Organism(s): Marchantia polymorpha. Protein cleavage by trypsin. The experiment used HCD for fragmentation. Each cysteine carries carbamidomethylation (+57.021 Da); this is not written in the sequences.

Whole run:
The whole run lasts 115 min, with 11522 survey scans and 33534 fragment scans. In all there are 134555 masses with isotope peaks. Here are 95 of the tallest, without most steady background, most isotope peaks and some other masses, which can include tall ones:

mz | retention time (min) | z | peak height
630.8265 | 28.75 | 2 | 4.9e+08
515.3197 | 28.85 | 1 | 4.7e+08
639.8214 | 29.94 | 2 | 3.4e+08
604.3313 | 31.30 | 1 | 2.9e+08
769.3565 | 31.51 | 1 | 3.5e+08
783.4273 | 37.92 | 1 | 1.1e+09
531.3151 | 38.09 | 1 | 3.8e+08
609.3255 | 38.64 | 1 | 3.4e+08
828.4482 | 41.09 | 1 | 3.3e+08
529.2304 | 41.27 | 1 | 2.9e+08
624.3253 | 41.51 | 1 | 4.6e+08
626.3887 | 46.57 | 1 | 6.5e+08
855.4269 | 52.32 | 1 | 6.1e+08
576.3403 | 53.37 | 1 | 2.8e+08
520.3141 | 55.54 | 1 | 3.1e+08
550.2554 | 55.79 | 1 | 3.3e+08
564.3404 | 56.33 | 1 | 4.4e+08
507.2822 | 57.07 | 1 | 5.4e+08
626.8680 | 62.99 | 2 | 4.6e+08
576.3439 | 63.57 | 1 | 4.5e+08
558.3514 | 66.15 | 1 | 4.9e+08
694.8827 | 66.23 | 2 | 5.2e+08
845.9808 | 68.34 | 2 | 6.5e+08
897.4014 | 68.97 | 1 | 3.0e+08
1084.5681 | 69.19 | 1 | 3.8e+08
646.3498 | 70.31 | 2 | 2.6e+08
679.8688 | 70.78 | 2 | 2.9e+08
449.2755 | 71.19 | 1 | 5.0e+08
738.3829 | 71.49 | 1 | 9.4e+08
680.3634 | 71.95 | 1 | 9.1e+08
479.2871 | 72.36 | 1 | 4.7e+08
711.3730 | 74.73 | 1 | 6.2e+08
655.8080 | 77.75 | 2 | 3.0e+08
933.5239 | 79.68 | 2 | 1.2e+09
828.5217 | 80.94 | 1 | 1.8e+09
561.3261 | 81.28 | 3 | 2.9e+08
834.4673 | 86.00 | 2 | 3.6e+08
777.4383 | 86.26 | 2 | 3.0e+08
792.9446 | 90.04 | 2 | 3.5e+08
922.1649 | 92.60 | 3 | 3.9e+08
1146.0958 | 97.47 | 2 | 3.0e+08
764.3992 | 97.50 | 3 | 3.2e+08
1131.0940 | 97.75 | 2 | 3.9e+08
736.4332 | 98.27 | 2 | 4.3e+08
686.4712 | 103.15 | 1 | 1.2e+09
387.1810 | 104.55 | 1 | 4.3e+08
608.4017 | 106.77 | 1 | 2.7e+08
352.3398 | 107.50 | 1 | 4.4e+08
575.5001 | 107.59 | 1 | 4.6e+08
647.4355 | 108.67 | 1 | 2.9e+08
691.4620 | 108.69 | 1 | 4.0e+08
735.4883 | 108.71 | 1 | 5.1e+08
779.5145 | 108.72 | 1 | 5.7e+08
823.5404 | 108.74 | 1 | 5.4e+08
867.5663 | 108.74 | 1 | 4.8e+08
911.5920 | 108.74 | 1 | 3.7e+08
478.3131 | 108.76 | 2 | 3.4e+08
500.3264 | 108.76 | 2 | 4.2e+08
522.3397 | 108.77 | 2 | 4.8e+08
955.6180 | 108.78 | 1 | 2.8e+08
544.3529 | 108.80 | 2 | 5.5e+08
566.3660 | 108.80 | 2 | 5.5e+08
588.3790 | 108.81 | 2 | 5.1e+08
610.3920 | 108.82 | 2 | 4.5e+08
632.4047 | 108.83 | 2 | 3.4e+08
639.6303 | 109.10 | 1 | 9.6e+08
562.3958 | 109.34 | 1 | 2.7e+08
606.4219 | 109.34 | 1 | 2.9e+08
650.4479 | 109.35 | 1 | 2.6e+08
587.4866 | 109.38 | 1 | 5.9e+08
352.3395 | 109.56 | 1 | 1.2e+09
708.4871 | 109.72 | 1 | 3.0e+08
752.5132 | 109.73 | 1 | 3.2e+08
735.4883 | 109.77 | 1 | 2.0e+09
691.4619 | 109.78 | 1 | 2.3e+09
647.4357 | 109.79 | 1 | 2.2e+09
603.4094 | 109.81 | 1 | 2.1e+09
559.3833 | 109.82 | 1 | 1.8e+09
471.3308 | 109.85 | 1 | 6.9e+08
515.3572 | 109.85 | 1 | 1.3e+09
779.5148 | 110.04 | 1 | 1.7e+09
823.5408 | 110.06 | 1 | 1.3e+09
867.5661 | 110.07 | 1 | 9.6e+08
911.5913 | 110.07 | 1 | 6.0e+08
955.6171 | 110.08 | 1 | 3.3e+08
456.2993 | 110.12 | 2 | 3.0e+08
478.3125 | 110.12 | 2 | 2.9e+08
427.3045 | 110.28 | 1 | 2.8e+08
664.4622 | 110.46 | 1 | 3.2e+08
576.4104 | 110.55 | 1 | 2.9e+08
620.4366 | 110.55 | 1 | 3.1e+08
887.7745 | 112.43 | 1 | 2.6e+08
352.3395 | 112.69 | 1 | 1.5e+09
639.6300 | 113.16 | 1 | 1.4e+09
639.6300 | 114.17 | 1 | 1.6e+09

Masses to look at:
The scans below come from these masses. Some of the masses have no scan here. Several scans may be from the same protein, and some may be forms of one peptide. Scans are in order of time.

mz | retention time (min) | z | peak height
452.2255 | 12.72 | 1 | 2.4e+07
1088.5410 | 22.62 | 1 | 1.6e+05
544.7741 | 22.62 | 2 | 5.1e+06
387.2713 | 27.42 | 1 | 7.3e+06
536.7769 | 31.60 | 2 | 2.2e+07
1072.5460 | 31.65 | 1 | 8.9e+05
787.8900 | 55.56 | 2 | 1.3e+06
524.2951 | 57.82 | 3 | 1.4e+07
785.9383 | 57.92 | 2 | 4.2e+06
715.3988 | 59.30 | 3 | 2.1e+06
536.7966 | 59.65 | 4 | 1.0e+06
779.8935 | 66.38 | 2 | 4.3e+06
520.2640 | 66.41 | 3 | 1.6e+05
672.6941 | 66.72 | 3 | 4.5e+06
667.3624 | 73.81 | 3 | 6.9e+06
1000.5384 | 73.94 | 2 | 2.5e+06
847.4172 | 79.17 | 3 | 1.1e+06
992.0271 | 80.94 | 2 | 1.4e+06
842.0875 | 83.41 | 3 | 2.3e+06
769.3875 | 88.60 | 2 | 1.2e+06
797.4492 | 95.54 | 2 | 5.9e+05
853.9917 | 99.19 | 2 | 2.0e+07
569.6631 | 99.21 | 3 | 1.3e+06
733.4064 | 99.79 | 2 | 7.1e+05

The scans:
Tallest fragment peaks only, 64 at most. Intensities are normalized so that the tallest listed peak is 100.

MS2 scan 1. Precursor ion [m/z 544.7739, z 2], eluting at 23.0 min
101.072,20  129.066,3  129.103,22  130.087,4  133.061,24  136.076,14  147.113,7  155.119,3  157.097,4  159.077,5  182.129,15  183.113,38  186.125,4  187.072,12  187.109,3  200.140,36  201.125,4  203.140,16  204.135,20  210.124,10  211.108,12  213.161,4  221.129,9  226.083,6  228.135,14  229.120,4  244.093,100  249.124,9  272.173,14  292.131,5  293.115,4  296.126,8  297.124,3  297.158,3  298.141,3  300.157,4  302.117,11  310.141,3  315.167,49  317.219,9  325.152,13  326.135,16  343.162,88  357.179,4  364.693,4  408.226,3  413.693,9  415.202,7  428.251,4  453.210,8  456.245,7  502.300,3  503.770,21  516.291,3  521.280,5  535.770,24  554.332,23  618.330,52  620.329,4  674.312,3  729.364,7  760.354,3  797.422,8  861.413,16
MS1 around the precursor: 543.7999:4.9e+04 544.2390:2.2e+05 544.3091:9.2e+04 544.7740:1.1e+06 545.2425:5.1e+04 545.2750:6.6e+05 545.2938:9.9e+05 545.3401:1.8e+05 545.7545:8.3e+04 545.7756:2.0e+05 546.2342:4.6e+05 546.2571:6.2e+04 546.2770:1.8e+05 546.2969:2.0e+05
Peaks accounted for: y1 +K 147.113, y2 +G 204.135, y3 +I 317.219, y5 +GM(ox) 521.280, y6 +P 618.330, y8 +DQ 861.413, b2 +QV 228.135, b3 +D 343.162, y1-H2O 129.103, y1-NH3 130.087, y2-H2O 186.125, y2-NH3 187.109, y6-CH4SO 554.332, y7-NH3 729.364, y8-CH4SO 797.422, b2-H2O 210.124, b2-NH3 211.108, b3-H2O 325.152, b3-NH3 326.135, b4-H2O 453.210, a1 101.072, a2 200.140, a3 315.167, precursor-H2O 2+ 535.770, internal-DQ 244.093, internal-PGM(ox) 302.117, internal-PGM(ox)I 415.202
Call: QVDQPGM(ox)IGK
Est. probability: 0.99
Competing matches: none close
Source protein: D-3-phosphoglycerate dehydrogenase (MARPO_0030s0029, A0A2R6X868)

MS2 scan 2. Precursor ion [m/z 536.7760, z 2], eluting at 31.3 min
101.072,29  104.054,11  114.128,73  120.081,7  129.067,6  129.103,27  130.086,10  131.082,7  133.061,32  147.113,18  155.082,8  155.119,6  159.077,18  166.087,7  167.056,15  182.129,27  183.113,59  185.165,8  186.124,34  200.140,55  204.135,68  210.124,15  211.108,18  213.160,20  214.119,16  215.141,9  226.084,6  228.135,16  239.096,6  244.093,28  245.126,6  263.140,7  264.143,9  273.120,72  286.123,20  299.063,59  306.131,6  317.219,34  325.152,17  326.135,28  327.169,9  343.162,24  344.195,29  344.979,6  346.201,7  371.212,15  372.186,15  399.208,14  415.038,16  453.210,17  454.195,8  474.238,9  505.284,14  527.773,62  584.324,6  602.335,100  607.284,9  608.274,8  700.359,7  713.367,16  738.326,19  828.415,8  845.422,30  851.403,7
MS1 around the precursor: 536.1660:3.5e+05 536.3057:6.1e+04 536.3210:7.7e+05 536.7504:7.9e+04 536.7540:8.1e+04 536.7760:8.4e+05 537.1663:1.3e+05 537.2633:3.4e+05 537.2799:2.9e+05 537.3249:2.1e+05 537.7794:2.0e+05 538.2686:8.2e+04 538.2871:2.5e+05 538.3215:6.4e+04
Compared with scan 1, the neutral mass is about 16.00 Da lighter. Shared peaks include that scan's b2, b3, y1, y2 and y3. Moved by the same mass: that scan's y5 to 505.284, y6 to 602.335, y8 to 845.422.
Peaks accounted for: y1 +K 147.113, y2 +G 204.135, y3 +I 317.219, y5 +GM 505.284, y6 +P 602.335, y8 +DQ 845.422, b2 +QV 228.135, b3 +D 343.162, y1-H2O 129.103, y1-NH3 130.086, y2-H2O 186.124, y7-NH3 713.367, b2-H2O 210.124, b2-NH3 211.108, b3-H2O 325.152, b3-NH3 326.135, b4-H2O 453.210, b4-NH3 454.195, b6-H2O 607.284, b6-NH3 608.274, b7-H2O 738.326, b8-H2O 851.403, a1 101.072, a2 200.140, precursor-H2O 2+ 527.773, internal-PG 155.082, internal-DQ 244.093, internal-PGM 286.123, internal-PGMI 399.208, immonium M 104.054
Call: QVDQPGMIGK
Est. probability: 0.99
Competing matches: none close
Source protein: D-3-phosphoglycerate dehydrogenase (MARPO_0030s0029, A0A2R6X868)

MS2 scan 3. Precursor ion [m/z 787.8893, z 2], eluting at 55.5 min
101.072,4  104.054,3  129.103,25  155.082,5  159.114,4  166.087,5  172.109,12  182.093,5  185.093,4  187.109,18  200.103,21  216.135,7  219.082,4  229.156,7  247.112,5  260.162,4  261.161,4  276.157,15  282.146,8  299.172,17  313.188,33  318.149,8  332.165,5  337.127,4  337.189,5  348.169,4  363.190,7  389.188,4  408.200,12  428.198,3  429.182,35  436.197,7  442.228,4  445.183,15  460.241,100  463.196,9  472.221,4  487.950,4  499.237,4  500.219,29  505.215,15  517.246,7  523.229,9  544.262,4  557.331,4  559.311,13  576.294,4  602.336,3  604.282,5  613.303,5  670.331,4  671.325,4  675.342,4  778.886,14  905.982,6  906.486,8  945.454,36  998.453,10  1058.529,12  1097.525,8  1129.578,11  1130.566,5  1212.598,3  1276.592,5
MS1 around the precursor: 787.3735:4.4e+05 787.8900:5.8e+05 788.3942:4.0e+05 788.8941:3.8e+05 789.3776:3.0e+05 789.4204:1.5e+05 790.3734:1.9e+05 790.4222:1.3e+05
Peaks accounted for: y2 +KE 276.157, y3 +S 363.190, y4 +P 460.241, y5 +V 559.311, y9 945.454, y11 +AI 1129.578, b2 +QA 200.103, b3 +V 299.172, b5 +M(ox)A 517.246, b12 1212.598, y4-H2O 442.228, b2-H2O 182.093, b3-NH3 282.146, b4-H2O 428.198, b4-NH3 429.182, b5-H2O 499.237, b5-NH3 500.219, b6-NH3 613.303, b7-NH3 670.331, b11-H2O 1097.525, a1 101.072, a2 172.109, precursor-H2O 2+ 778.886, internal-PS 185.093, internal-SK 216.135, internal-M(ox)A 219.082, internal-VM(ox) 247.112, internal-PSK 313.188, internal-AVM(ox) 318.149, internal-M(ox)AI 332.165, internal-AVM(ox)A 389.188, immonium M 104.054
Call: QAVM(ox)AIGVDDVPSKE
Est. probability: 0.99
Competing matches: none close
Source protein: D-3-phosphoglycerate dehydrogenase (MARPO_0030s0029, A0A2R6X868)

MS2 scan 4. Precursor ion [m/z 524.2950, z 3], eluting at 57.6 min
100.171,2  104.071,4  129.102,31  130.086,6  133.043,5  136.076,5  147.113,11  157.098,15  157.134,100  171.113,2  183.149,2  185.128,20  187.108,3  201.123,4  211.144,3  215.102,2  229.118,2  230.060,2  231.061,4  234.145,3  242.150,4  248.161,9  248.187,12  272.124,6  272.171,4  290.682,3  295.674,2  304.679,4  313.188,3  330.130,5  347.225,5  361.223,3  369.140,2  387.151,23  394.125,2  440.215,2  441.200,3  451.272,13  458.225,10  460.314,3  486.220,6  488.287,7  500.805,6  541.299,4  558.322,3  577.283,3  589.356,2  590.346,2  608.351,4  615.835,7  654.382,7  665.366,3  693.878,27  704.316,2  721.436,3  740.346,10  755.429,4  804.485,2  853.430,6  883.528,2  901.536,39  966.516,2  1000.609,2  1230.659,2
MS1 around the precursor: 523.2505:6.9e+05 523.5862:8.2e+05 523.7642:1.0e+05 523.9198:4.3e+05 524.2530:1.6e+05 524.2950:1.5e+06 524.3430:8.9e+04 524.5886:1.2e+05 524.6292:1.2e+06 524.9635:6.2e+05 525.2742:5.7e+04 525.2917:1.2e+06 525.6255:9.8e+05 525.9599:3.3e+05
Peaks accounted for: y1 +K 147.113, y2 +T 248.161, y4 +VL 460.314, y5 +E 589.356, y7 +SK 804.485, y8 +P 901.536, y8 2+ 451.272, y9 +V 1000.609, y9 2+ 500.805, y10 2+ +D 558.322, y11 +D 1230.659, y11 2+ 615.835, y12 2+ +V 665.366, y13 2+ +G 693.878, b2 +AI 185.128, b3 +G 242.150, y1-H2O 129.102, y1-NH3 130.086, y8-H2O 883.528, a2 157.134, internal-GV 157.098, internal-IG 171.113, internal-VD-CO 187.108, internal-EV-CO 201.123, internal-VD 215.102, internal-EV 229.118, internal-DD 231.061, internal-GVD 272.124, internal-PSK 313.188, internal-VDD 330.130, internal-GVDD 387.151, internal-PSKEV 541.299, internal-PSKEVL 654.382
Call: AIGVDDVPSKEVLTK
Est. probability: 0.99
Competing matches: none close
Source protein: D-3-phosphoglycerate dehydrogenase (MARPO_0030s0029, A0A2R6X868)

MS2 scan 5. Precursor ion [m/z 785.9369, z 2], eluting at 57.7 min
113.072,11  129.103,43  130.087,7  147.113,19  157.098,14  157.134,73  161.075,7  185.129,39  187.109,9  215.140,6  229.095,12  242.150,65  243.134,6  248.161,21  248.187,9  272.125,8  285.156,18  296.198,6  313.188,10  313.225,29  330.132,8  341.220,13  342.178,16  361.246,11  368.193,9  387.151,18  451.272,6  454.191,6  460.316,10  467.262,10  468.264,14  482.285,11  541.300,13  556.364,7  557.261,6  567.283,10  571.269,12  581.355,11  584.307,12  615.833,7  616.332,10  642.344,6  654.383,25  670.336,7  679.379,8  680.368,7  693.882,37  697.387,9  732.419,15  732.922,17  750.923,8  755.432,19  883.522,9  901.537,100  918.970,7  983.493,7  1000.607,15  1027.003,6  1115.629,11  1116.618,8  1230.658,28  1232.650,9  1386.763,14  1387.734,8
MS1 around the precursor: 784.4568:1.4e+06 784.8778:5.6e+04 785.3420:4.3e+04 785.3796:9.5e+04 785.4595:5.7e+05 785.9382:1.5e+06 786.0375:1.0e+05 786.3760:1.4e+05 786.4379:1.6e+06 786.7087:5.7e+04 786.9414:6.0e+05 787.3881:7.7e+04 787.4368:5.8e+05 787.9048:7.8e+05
The same neutral mass as scan 4, in a different charge state and at about the same time. Shared peaks include scan 4's y2, y4, y8, y8 2+, y9, y11, y11 2+ and y13 2+.
Peaks accounted for: y1 +K 147.113, y2 +T 248.161, y3 +L 361.246, y4 +V 460.316, y8 901.537, y8 2+ 451.272, y9 +V 1000.607, y10 +D 1115.629, y11 +D 1230.658, y11 2+ 615.833, y13 +GV 1386.763, y13 2+ 693.882, b2 +AI 185.129, b3 +G 242.150, b4 +V 341.220, b6 +DD 571.269, b7 +V 670.336, y1-H2O 129.103, y1-NH3 130.087, y8-H2O 883.522, a2 157.134, a4 313.225, a7 642.344, internal-GV 157.098, internal-LT 215.140, internal-GVD 272.125, internal-PSK 313.188, internal-VDD 330.132, internal-GVDD 387.151, internal-PSKEV 541.300, internal-PSKEVL 654.383, y11 2+ isotope 616.332
Call: AIGVDDVPSKEVLTK
Est. probability: 0.99
Competing matches: none close
Source protein: D-3-phosphoglycerate dehydrogenase (MARPO_0030s0029, A0A2R6X868)

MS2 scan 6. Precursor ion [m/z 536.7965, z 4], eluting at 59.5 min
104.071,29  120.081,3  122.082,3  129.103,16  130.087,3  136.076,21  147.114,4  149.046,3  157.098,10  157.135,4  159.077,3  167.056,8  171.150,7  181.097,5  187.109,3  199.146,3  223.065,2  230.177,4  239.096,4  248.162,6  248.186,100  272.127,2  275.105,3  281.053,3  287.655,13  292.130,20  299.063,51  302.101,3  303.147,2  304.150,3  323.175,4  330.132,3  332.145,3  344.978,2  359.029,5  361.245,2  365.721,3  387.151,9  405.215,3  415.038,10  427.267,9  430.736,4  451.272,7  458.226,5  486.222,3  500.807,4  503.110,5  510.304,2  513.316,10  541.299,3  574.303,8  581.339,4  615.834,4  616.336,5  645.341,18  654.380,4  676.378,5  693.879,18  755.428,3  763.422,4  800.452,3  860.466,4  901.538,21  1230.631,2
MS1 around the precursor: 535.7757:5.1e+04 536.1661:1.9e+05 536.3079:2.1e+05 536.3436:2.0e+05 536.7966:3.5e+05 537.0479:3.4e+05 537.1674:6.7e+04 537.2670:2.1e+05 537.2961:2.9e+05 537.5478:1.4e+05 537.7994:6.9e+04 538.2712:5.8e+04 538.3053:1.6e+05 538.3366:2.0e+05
Against scan 4, the neutral mass is about 573.29 Da heavier. The peaks in common include that scan's y1, y2, y8, y8 2+, y9 2+, y11 2+ and y13 2+.
Peaks accounted for: y1 +K 147.114, y2 +T 248.162, y3 +L 361.245, y8 901.538, y8 2+ 451.272, y9 2+ +V 500.807, y11 2+ +DD 615.834, y13 2+ +GV 693.879, b4 427.267, b5 +M(ox) 574.303, b5 2+ 287.655, b6 +A 645.341, b6 2+ 323.175, y1-H2O 129.103, y1-NH3 130.087, b5-CH4SO 510.304, b6-CH4SO 581.339, internal-GVD 272.127, internal-VDD 330.132, internal-GVDD 387.151, internal-PSKEV 541.299, internal-PSKEVL 654.380, y11 2+ isotope 616.336
Call: KQAVM(ox)AIGVDDVPSKEVLTK
Est. probability: 0.99
Competing matches: none close
Source protein: D-3-phosphoglycerate dehydrogenase (MARPO_0030s0029, A0A2R6X868)

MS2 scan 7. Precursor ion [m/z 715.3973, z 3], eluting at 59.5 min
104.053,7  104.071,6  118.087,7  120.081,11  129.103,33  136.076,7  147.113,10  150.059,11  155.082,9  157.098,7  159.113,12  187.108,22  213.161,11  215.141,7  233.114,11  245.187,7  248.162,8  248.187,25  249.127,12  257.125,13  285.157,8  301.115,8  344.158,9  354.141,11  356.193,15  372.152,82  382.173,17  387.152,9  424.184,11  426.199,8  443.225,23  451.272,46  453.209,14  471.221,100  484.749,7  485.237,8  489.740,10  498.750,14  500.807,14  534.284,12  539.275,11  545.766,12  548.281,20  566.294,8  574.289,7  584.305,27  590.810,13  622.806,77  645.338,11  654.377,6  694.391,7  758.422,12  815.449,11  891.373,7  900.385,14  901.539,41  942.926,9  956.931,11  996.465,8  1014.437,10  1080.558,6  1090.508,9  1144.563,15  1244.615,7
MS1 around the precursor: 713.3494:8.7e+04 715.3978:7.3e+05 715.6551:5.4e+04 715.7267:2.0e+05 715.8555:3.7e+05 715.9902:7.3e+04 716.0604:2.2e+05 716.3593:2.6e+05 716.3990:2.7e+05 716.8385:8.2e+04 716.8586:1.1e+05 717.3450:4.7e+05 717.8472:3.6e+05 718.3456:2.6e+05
The same neutral mass as scan 6, in a different charge state and at about the same time. Shared peaks include scan 6's b6, y1, y2, y8, y8 2+ and y9 2+.
Peaks accounted for: y1 +K 147.113, y2 +T 248.162, y8 901.539, y8 2+ 451.272, y9 2+ +V 500.807, b6 645.338, b7 +I 758.422, b8 +G 815.449, b11 +VDD 1144.563, y1-H2O 129.103, immonium M 104.053
Call: KQAVM(ox)AIGVDDVPSKEVLTK
Est. probability: 0.90
Competing matches: none close
Source protein: D-3-phosphoglycerate dehydrogenase (MARPO_0030s0029, A0A2R6X868)

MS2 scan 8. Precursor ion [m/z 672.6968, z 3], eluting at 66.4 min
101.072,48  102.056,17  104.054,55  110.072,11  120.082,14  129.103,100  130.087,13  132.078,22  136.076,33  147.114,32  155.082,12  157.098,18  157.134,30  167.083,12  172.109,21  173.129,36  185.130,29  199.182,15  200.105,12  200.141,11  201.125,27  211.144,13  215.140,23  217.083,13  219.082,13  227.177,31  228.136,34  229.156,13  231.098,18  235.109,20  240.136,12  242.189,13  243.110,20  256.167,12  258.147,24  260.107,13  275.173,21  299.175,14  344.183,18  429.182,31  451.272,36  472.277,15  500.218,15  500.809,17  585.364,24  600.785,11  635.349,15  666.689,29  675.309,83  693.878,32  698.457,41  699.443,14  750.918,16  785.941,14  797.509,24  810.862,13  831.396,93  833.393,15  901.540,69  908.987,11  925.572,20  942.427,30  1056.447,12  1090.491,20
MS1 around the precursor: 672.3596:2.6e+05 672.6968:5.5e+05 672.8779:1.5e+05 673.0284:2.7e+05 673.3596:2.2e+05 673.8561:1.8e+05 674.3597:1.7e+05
Compared with scan 6, this peptide measures about 128.09 Da lighter. Shared peaks include that scan's y1, y8, y8 2+, y9 2+ and y13 2+. Shifted by that mass: scan 6's b4 to 299.175 (b3 here).
Peaks accounted for: y1 +K 147.114, y8 901.540, y8 2+ 451.272, y9 2+ +V 500.809, y13 2+ 693.878, y15 2+ +AI 785.941, y17 2+ +VM(ox) 908.987, b2 +QA 200.105, b3 +V 299.175, y1-H2O 129.103, y1-NH3 130.087, y6-H2O 699.443, b4-NH3 429.182, b5-NH3 500.218, a1 101.072, a2 172.109, precursor-H2O 3+ 666.689, immonium E 102.056, immonium M 104.054
Call: QAVM(ox)AIGVDDVPSKEVLTK
Est. probability: 0.90
Competing matches: none close
Source protein: D-3-phosphoglycerate dehydrogenase (MARPO_0030s0029, A0A2R6X868)
Further peaks fit a co-eluting peptide: IKTELLVQMQGVGNNDQK/3 at m/z 672.36, with b2 242.189, y2 275.173, b4 472.277, b5 585.364, y6 675.309, y8 831.396, b8 925.572

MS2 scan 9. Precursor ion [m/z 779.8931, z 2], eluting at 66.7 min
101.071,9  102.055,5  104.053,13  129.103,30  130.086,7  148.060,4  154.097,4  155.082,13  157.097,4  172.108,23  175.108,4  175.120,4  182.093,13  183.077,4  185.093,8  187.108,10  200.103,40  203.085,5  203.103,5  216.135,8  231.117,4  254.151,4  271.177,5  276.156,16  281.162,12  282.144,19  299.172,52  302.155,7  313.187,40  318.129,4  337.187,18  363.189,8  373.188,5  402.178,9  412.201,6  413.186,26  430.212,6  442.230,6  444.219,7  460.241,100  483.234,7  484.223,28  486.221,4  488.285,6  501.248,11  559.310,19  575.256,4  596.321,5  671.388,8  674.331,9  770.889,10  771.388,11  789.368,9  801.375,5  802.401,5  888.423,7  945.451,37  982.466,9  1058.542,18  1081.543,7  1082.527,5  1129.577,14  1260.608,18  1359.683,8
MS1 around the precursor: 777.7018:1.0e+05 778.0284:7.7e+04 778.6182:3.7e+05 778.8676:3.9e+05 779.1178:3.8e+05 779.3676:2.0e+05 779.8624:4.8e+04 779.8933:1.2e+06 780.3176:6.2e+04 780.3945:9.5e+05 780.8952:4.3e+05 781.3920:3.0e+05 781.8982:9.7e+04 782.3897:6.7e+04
Compared with scan 3, this peptide measures about 15.99 Da lighter. Recurring here: that scan's b2, b3, y2, y3, y4, y5, y9 and y11. Shifted by that mass: that scan's b5 to 501.248.
Peaks accounted for: y1 +E 148.060, y2 +K 276.156, y3 +S 363.189, y4 +P 460.241, y5 +V 559.310, y6 +D 674.331, y7 +D 789.368, y8 +V 888.423, y9 +G 945.451, y10 +I 1058.542, y11 +A 1129.577, y12 +M 1260.608, y13 +V 1359.683, b2 +QA 200.103, b3 +V 299.172, b4 +M 430.212, b5 +A 501.248, y4-H2O 442.230, b2-H2O 182.093, b2-NH3 183.077, b3-H2O 281.162, b3-NH3 282.144, b4-H2O 412.201, b4-NH3 413.186, b5-H2O 483.234, b5-NH3 484.223, b6-H2O 596.321, b10-H2O 982.466, b11-H2O 1081.543, b11-NH3 1082.527, a1 101.071, a2 172.108, a3 271.177, precursor-H2O 2+ 770.889, precursor-NH3 2+ 771.388, internal-GV-CO 129.103, internal-GV 157.097, internal-PS 185.093, internal-MA 203.085, internal-SK 216.135, internal-VM 231.117, internal-AVM 302.155, internal-PSK 313.187, internal-AVMA 373.188, immonium E 102.055, immonium M 104.053
Call: QAVMAIGVDDVPSKE
Est. probability: 0.99
Competing matches: none close
Source protein: D-3-phosphoglycerate dehydrogenase (MARPO_0030s0029, A0A2R6X868)

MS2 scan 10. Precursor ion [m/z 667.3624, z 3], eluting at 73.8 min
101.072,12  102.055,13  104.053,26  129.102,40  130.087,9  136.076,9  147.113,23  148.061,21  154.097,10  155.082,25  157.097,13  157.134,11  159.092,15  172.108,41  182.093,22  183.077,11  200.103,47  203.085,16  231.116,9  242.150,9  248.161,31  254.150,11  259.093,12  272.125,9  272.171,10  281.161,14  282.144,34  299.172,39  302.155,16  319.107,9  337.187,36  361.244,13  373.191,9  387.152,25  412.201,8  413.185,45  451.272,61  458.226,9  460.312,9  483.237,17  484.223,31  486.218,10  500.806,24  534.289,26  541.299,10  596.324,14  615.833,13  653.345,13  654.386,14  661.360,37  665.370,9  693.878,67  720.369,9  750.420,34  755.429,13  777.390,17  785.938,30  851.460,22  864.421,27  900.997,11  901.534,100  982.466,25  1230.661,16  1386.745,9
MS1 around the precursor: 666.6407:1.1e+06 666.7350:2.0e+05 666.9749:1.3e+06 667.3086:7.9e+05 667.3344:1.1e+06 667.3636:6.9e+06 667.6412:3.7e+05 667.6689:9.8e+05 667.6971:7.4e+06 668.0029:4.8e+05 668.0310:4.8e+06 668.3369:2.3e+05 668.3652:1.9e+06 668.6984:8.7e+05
Compared with scan 8, this peptide measures about 16.00 Da lighter. Recurring here: that scan's b2, b3, y1, y8, y8 2+, y9 2+, y13 2+ and y15 2+. Shifted by that mass, divided by the ion's charge: that scan's y17 2+ to 900.997.
Peaks accounted for: y1 +K 147.113, y2 +T 248.161, y3 +L 361.244, y4 +V 460.312, y8 901.534, y8 2+ 451.272, y9 2+ +V 500.806, y11 +DD 1230.661, y11 2+ 615.833, y12 2+ +V 665.370, y13 +G 1386.745, y13 2+ 693.878, y14 2+ +I 750.420, y15 2+ +A 785.938, y16 2+ +M 851.460, y17 2+ +V 900.997, b2 +QA 200.103, b3 +V 299.172, y1-H2O 129.102, y1-NH3 130.087, b2-H2O 182.093, b2-NH3 183.077, b3-H2O 281.161, b3-NH3 282.144, b4-H2O 412.201, b4-NH3 413.185, b5-H2O 483.237, b5-NH3 484.223, b6-H2O 596.324, b7-H2O 653.345, b10-H2O 982.466, a1 101.072, a2 172.108, precursor-H2O 3+ 661.360, internal-GV 157.097, internal-MA 203.085, internal-VM 231.116, internal-AIG 242.150, internal-GVD 272.125, internal-AVM 302.155, internal-AVMA 373.191, internal-GVDD 387.152, internal-PSKEV 541.299, internal-PSKEVL 654.386, immonium E 102.055, immonium M 104.053
Call: QAVMAIGVDDVPSKEVLTK
Est. probability: 0.99
Competing matches: none close
Source protein: D-3-phosphoglycerate dehydrogenase (MARPO_0030s0029, A0A2R6X868)

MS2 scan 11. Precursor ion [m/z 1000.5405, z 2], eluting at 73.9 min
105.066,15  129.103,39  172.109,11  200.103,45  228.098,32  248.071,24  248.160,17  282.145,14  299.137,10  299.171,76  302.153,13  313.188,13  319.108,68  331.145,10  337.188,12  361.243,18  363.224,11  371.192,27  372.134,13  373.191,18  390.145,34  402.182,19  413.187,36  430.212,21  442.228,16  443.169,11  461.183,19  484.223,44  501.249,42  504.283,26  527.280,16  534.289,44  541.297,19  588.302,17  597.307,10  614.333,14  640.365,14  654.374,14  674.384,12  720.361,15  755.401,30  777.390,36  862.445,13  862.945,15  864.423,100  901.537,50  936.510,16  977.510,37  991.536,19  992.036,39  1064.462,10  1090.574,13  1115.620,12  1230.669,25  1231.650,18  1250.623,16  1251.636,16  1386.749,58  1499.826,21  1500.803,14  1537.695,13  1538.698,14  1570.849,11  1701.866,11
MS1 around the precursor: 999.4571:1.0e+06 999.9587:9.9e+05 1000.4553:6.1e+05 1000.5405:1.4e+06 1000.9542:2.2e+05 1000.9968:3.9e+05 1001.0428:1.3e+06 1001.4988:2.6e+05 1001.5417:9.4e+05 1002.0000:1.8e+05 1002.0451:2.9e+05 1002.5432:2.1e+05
The same neutral mass as scan 10, in a different charge state and at about the same time. The peaks in common include that scan's b2, b3, y2, y3, y8, y11 and y13.
Peaks accounted for: y2 +TK 248.160, y3 +L 361.243, y8 901.537, y11 +DDV 1230.669, y13 +GV 1386.749, y14 +I 1499.826, y18 2+ 936.510, b2 +QA 200.103, b3 +V 299.171, b4 +M 430.212, b5 +A 501.249, b6 +I 614.333, y1-H2O 129.103, b3-NH3 282.145, b4-NH3 413.187, b5-NH3 484.223, b6-NH3 597.307, a2 172.109, precursor-H2O 2+ 991.536, precursor-NH3 2+ 992.036, internal-AVM 302.153, internal-PSK 313.188, internal-AVMA 373.191, internal-PSKE 442.228, internal-PSKEV 541.297
Call: QAVMAIGVDDVPSKEVLTK
Est. probability: 0.99
Competing matches: none close
Source protein: D-3-phosphoglycerate dehydrogenase (MARPO_0030s0029, A0A2R6X868)

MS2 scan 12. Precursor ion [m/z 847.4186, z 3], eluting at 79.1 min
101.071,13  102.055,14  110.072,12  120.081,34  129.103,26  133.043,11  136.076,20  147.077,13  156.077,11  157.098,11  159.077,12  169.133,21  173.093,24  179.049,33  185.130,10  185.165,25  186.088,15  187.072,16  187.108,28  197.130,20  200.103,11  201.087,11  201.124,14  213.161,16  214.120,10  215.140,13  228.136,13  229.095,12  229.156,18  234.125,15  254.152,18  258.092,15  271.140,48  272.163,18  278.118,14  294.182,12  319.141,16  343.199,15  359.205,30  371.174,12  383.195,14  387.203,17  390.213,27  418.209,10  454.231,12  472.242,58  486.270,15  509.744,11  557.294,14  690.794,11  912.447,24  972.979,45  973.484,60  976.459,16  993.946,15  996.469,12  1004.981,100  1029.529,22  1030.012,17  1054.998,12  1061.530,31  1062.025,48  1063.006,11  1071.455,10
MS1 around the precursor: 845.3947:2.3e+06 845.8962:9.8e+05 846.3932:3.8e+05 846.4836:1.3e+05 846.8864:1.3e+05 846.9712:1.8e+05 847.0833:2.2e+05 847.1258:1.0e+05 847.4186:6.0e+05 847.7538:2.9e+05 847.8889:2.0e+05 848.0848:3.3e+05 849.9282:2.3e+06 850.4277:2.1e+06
Peaks accounted for: y3 +SPR 359.205, y18 2+ 1004.981, y19 2+ +L 1061.530, b2 +VG 157.098, b3 +N 271.140, b4 +F 418.209, y18-CH4SO 2+ 972.979, y18-NH3 2+ 996.469, y19-CH4SO 2+ 1029.529, a2 129.103, a4 390.213, internal-GNF 319.141, immonium Q 101.071, immonium E 102.055, immonium F 120.081, y18-CH4SO 2+ isotope 973.484, y19 2+ isotope 1062.025
Call: VGNFLGEQNVNISFM(ox)SVGRDSPR via the M+1 peak
Est. probability: 0.90
Competing matches: none close
Source protein: D-3-phosphoglycerate dehydrogenase (MARPO_0030s0029, A0A2R6X868)

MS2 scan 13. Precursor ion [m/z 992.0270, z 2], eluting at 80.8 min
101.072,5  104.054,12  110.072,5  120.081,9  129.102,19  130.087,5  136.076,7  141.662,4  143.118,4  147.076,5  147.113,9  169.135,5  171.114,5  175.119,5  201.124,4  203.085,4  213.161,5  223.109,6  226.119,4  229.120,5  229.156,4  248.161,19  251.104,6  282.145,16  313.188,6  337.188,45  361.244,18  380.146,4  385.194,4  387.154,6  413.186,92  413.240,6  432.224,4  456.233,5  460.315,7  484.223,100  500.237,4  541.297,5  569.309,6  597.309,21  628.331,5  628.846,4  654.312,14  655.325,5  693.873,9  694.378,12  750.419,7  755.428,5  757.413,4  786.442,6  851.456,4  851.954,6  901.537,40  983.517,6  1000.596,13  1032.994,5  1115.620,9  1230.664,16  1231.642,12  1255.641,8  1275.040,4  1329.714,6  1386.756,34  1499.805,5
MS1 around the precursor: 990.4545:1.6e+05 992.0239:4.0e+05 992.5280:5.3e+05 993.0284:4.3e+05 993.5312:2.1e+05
Compared with scan 10, this peptide measures about 17.03 Da lighter. Shared peaks include that scan's y3, y4, y8, y11, y13, y13 2+, y14 2+ and y16 2+. Shifted by that mass: that scan's b3 to 282.145.
Peaks accounted for: y1 +K 147.113, y2 +T 248.161, y3 +L 361.244, y4 +V 460.315, y8 901.537, y9 +V 1000.596, y10 +D 1115.620, y11 +D 1230.664, y12 +V 1329.714, y13 +G 1386.756, y13 2+ 693.873, y14 +I 1499.805, y14 2+ 750.419, y16 2+ +MA 851.456, b3 +(pyro)-QAV 282.145, b4 +M 413.186, b5 +A 484.223, b6 +I 597.309, y1-H2O 129.102, y1-NH3 130.087, a6 569.309, precursor-NH3 2+ 983.517, internal-AV-CO 143.118, internal-AV 171.114, internal-EV-CO 201.124, internal-MA 203.085, internal-VL 213.161, internal-EV 229.120, internal-PSK 313.188, internal-GVDD 387.154, internal-PSKEV 541.297, immonium Q 101.072, immonium M 104.054, y13 2+ isotope 694.378, y16 2+ isotope 851.954
Call: (pyro)-QAVMAIGVDDVPSKEVLTK
Est. probability: 0.99
Competing matches: none close
Source protein: D-3-phosphoglycerate dehydrogenase (MARPO_0030s0029, A0A2R6X868)

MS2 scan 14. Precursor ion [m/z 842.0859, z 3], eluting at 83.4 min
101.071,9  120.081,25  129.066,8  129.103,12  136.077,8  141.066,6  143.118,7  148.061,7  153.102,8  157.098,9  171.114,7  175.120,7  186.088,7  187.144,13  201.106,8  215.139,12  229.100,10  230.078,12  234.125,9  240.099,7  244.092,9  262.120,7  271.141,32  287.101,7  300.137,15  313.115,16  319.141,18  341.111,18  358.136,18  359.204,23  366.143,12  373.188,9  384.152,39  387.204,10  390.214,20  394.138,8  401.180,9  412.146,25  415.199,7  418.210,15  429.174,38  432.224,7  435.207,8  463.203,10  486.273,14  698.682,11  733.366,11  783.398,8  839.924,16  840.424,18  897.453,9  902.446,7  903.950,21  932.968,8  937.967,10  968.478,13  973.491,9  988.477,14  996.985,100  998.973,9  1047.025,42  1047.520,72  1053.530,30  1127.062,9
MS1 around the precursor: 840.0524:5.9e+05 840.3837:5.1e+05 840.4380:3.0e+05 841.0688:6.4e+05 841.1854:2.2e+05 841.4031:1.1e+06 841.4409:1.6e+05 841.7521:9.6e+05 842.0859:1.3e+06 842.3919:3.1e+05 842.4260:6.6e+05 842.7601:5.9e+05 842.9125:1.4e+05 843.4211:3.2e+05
Peaks accounted for: y1 +R 175.120, y3 +SP 359.204, y13 2+ 733.366, y15 2+ +NV 839.924, y16 2+ +Q 903.950, y17 2+ +E 968.478, y18 2+ +G 996.985, y19 2+ +L 1053.530, y20 2+ +F 1127.062, b2 +VG 157.098, b3 +N 271.141, b4 +F 418.210, y18-NH3 2+ 988.477, b4-NH3 401.180, a2 129.103, a4 390.214, internal-GNF 319.141, internal-GEQN 429.174, internal-GNFL 432.224, immonium Q 101.071, immonium F 120.081, y15 2+ isotope 840.424
Call: VGNFLGEQNVNISFMSVGRDSPR via the M+1 peak
Est. probability: 0.90
Competing matches: none close
Source protein: D-3-phosphoglycerate dehydrogenase (MARPO_0030s0029, A0A2R6X868)

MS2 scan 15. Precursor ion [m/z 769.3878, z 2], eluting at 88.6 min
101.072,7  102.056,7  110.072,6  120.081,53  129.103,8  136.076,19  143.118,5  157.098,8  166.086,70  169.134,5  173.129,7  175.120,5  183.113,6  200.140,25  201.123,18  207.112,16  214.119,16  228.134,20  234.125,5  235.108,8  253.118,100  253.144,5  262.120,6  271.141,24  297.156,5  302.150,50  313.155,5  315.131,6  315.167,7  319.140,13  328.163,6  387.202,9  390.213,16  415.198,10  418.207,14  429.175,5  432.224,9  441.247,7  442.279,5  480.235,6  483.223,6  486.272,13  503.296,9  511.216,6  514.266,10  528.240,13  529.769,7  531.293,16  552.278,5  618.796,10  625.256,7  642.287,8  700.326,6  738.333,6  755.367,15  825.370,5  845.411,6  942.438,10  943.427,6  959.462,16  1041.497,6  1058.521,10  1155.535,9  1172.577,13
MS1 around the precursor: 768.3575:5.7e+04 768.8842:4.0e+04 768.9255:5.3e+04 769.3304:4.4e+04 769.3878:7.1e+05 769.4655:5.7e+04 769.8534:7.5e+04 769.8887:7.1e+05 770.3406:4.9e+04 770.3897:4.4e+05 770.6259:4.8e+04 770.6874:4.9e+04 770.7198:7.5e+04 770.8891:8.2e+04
Peaks accounted for: y1 +F 166.086, y2 +S 253.118, b2 +VG 157.098, b3 +N 271.141, b4 +F 418.207, b5 +L 531.293, b8 +GEQ 845.411, b9 +N 959.462, b10 +V 1058.521, b11 +N 1172.577, y2-H2O 235.108, b5-NH3 514.266, b7-NH3 700.326, b9-NH3 942.438, b10-NH3 1041.497, b11-NH3 1155.535, a2 129.103, a4 390.213, a5 503.296, internal-IS-CO 173.129, internal-IS-H2O 183.113, internal-NI-CO 200.140, internal-IS 201.123, internal-NV 214.119, internal-NI 228.134, internal-NF-CO 234.125, internal-NF 262.120, internal-NIS-H2O 297.156, internal-GEQ 315.131, internal-NIS 315.167, internal-GNF 319.140, internal-NVN 328.163, internal-GEQN 429.175, internal-GNFL 432.224, internal-NVNI 441.247, immonium Q 101.072, immonium E 102.056, immonium F 120.081
Call: VGNFLGEQNVNISF
Est. probability: 0.99
Competing matches: none close
Source protein: D-3-phosphoglycerate dehydrogenase (MARPO_0030s0029, A0A2R6X868)

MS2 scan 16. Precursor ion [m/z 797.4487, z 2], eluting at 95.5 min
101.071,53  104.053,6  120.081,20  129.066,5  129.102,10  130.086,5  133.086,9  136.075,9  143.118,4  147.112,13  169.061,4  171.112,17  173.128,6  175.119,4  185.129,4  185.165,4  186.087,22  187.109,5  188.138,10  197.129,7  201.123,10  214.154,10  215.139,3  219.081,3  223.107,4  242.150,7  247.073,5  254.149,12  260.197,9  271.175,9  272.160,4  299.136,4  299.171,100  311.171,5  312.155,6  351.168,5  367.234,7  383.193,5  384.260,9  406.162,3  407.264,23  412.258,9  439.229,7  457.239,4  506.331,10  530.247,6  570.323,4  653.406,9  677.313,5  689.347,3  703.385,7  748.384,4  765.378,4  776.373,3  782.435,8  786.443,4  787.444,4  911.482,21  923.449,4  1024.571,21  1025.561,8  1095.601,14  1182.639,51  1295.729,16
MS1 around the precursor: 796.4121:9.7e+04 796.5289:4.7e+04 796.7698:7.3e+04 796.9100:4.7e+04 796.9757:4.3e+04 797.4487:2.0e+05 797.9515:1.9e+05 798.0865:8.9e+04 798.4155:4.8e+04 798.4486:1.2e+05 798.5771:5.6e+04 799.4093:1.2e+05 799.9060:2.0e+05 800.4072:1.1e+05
Peaks accounted for: y1 +K 147.112, y2 +L 260.197, y3 +F 407.264, y4 +V 506.331, y5 +F 653.406, y6 +E 782.435, y7 +E 911.482, y8 +I 1024.571, y9 +A 1095.601, y10 +S 1182.639, y11 +I 1295.729, b2 +IG 171.112, b3 +Q 299.171, b4 +I 412.258, b6 +SA 570.323, y1-H2O 129.102, y1-NH3 130.086, y12-H2O 2+ 703.385, a2 143.118, a3 271.175, a4 384.260, internal-IS-CO 173.128, internal-AI 185.129, internal-GQ 186.087, internal-IS 201.123, internal-QI-CO 214.154, internal-QI 242.150, internal-ISA-H2O 254.149, internal-ISA 272.160, internal-EEF 406.162, immonium Q 101.071, immonium F 120.081
Call: IGQISAIEEFVFLK
Est. probability: 0.99
Competing matches: none close
Source protein: D-3-phosphoglycerate dehydrogenase (MARPO_0030s0029, A0A2R6X868)

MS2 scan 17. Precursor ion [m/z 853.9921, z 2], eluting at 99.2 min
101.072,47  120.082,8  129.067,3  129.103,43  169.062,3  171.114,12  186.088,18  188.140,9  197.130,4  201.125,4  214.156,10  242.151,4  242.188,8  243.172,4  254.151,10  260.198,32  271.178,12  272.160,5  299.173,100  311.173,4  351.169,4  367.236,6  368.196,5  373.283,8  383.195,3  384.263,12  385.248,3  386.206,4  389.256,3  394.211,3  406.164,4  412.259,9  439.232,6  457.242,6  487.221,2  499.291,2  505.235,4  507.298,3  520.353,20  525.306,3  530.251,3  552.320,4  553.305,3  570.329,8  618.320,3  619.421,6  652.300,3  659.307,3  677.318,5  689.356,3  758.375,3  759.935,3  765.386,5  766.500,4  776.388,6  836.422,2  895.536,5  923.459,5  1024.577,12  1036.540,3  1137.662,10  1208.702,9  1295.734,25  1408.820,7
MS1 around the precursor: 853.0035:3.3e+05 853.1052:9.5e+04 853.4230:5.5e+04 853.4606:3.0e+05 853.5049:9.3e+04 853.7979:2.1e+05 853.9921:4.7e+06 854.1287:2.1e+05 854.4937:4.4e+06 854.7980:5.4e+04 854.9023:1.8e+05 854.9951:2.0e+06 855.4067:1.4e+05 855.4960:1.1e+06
Against scan 16, the neutral mass is about 113.09 Da heavier. The peaks in common include scan 16's b2, b3, b4 and b6. Shifted by that mass: scan 16's y1 to 260.198 (y2 here), y2 to 373.283 (y3 here), y3 to 520.353 (y4 here), y4 to 619.421 (y5 here), y6 to 895.536 (y7 here).
Peaks accounted for: y2 +KL 260.198, y3 +L 373.283, y4 +F 520.353, y5 +V 619.421, y7 +EF 895.536, y8 +E 1024.577, y9 +I 1137.662, y10 +A 1208.702, y11 +S 1295.734, y12 +I 1408.820, b2 +IG 171.114, b3 +Q 299.173, b4 +I 412.259, b5 +S 499.291, b6 +A 570.329, y2-H2O 242.188, y2-NH3 243.172, y13-H2O 2+ 759.935, b6-H2O 552.320, b6-NH3 553.305, a3 271.178, a4 384.263, internal-GQ 186.088, internal-IS 201.125, internal-QI-CO 214.156, internal-QI 242.151, internal-ISA-H2O 254.151, internal-ISA 272.160, internal-ISAI 385.248, internal-GQIS 386.206, internal-FLK 389.256, internal-EEF 406.164, internal-EEFV 505.235, internal-FVFL 507.298, immonium Q 101.072, immonium F 120.082
Call: IGQISAIEEFVFLKL
Est. probability: 0.99
Competing matches: none close
Source protein: D-3-phosphoglycerate dehydrogenase (MARPO_0030s0029, A0A2R6X868)

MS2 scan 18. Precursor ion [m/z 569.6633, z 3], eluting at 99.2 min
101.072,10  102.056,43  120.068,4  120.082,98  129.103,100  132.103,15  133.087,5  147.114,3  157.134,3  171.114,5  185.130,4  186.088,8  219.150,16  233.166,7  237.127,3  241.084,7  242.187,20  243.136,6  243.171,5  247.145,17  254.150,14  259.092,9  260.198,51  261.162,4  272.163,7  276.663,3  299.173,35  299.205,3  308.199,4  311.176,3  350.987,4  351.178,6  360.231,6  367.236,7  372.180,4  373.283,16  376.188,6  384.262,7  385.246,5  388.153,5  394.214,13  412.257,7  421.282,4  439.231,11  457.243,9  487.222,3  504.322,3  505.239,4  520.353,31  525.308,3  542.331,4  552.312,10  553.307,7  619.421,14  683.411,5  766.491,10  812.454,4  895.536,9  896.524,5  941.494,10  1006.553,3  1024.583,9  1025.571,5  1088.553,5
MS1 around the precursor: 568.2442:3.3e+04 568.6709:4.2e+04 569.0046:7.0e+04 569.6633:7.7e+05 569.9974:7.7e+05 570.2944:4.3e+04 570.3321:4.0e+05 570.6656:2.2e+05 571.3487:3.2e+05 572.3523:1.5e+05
The same neutral mass as scan 17, at another charge and at about the same time. Recurring here: scan 17's b3, b4, y2, y3, y4, y5, y7 and y8.
Peaks accounted for: y1 +L 132.103, y2 +K 260.198, y3 +L 373.283, y4 +F 520.353, y5 +V 619.421, y6 +F 766.491, y7 +E 895.536, y8 +E 1024.583, b2 +IG 171.114, b3 +Q 299.173, b4 +I 412.257, b7 +SAI 683.411, b8 +E 812.454, b9 +E 941.494, y2-H2O 242.187, y2-NH3 243.171, b6-H2O 552.312, b6-NH3 553.307, a4 384.262, internal-AI-CO 157.134, internal-AI 185.130, internal-GQ 186.088, internal-FV-CO 219.150, internal-FL-CO 233.166, internal-EE-H2O 241.084, internal-IE 243.136, internal-FV 247.145, internal-ISA-H2O 254.150, internal-EE 259.092, internal-FL 261.162, internal-ISA 272.163, internal-VFL 360.231, internal-IEE 372.180, internal-EFV 376.188, internal-ISAI 385.246, internal-FVF 394.214, immonium Q 101.072, immonium E 102.056, immonium F 120.082
Call: IGQISAIEEFVFLKL
Est. probability: 0.99
Competing matches: none close
Source protein: D-3-phosphoglycerate dehydrogenase (MARPO_0030s0029, A0A2R6X868)

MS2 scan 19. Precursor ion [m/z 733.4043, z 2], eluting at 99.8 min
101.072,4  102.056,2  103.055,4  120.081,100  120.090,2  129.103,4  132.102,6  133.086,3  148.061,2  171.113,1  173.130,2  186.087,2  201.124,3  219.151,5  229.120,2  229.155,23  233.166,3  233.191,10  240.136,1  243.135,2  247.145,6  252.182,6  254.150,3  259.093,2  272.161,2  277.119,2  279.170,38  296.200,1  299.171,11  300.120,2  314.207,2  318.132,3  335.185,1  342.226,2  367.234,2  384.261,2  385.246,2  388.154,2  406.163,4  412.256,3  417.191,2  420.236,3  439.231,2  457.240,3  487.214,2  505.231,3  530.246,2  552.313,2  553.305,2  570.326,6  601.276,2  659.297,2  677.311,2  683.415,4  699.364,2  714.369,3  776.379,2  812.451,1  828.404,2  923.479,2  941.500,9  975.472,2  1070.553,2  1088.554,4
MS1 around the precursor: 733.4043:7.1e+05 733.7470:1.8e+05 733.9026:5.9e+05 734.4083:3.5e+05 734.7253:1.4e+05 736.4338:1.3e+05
Against scan 16, the neutral mass is about 128.09 Da lighter. Shared peaks include that scan's b2, b3, b4 and b6. Shifted by that mass: scan 16's y2 to 132.102 (y1 here), y3 to 279.170 (y2 here).
Peaks accounted for: y1 +L 132.102, y2 +F 279.170, b2 +IG 171.113, b3 +Q 299.171, b4 +I 412.256, b6 +SA 570.326, b7 +I 683.415, b8 +E 812.451, b9 +E 941.500, b10 +F 1088.554, b6-H2O 552.313, b9-H2O 923.479, b10-H2O 1070.553, a4 384.261, internal-IS-CO 173.130, internal-GQ 186.087, internal-IS 201.124, internal-FV-CO 219.151, internal-IE 243.135, internal-FV 247.145, internal-ISA-H2O 254.150, internal-EE 259.093, internal-ISA 272.161, internal-EF 277.119, internal-ISAI 385.246, internal-EEF 406.163, internal-EEFV 505.231, immonium Q 101.072, immonium E 102.056, immonium F 120.081
Call: IGQISAIEEFVFL
Est. probability: 0.99
Competing matches: none close
Source protein: D-3-phosphoglycerate dehydrogenase (MARPO_0030s0029, A0A2R6X868)

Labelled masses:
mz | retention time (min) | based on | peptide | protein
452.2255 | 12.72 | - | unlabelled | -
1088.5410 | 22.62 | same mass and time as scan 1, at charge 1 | QVDQPGM(ox)IGK | D-3-phosphoglycerate dehydrogenase (A0A2R6X868)
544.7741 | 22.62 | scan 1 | QVDQPGM(ox)IGK | D-3-phosphoglycerate dehydrogenase (A0A2R6X868)
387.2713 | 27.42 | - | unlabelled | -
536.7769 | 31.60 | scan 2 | QVDQPGMIGK | D-3-phosphoglycerate dehydrogenase (A0A2R6X868)
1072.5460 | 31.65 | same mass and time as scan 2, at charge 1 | QVDQPGMIGK | D-3-phosphoglycerate dehydrogenase (A0A2R6X868)
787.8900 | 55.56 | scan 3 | QAVM(ox)AIGVDDVPSKE | D-3-phosphoglycerate dehydrogenase (A0A2R6X868)
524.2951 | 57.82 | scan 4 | AIGVDDVPSKEVLTK | D-3-phosphoglycerate dehydrogenase (A0A2R6X868)
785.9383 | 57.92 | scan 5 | AIGVDDVPSKEVLTK | D-3-phosphoglycerate dehydrogenase (A0A2R6X868)
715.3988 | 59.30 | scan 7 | KQAVM(ox)AIGVDDVPSKEVLTK | D-3-phosphoglycerate dehydrogenase (A0A2R6X868)
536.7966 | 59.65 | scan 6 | KQAVM(ox)AIGVDDVPSKEVLTK | D-3-phosphoglycerate dehydrogenase (A0A2R6X868)
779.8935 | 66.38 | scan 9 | QAVMAIGVDDVPSKE | D-3-phosphoglycerate dehydrogenase (A0A2R6X868)
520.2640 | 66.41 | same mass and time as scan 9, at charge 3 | QAVMAIGVDDVPSKE | D-3-phosphoglycerate dehydrogenase (A0A2R6X868)
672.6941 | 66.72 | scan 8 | QAVM(ox)AIGVDDVPSKEVLTK | D-3-phosphoglycerate dehydrogenase (A0A2R6X868)
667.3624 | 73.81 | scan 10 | QAVMAIGVDDVPSKEVLTK | D-3-phosphoglycerate dehydrogenase (A0A2R6X868)
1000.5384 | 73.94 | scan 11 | QAVMAIGVDDVPSKEVLTK | D-3-phosphoglycerate dehydrogenase (A0A2R6X868)
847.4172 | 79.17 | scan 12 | VGNFLGEQNVNISFM(ox)SVGRDSPR via the M+1 peak | D-3-phosphoglycerate dehydrogenase (A0A2R6X868)
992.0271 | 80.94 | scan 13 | (pyro)-QAVMAIGVDDVPSKEVLTK | D-3-phosphoglycerate dehydrogenase (A0A2R6X868)
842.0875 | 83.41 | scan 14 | VGNFLGEQNVNISFMSVGRDSPR via the M+1 peak | D-3-phosphoglycerate dehydrogenase (A0A2R6X868)
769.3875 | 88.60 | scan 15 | VGNFLGEQNVNISF | D-3-phosphoglycerate dehydrogenase (A0A2R6X868)
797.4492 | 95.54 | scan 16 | IGQISAIEEFVFLK | D-3-phosphoglycerate dehydrogenase (A0A2R6X868)
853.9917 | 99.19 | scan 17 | IGQISAIEEFVFLKL | D-3-phosphoglycerate dehydrogenase (A0A2R6X868)
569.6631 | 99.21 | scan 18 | IGQISAIEEFVFLKL | D-3-phosphoglycerate dehydrogenase (A0A2R6X868)
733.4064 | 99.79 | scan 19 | IGQISAIEEFVFL | D-3-phosphoglycerate dehydrogenase (A0A2R6X868)

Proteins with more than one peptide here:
- Scans 1, 2, 3, 4, 5, 6, 7, 8, 9, 10, 11, 12, 13, 14, 15, 16, 17, 18 and 19: 10 peptides of D-3-phosphoglycerate dehydrogenase (MARPO_0030s0029, A0A2R6X868). These scans cover residues 563-630 of its 630 residues.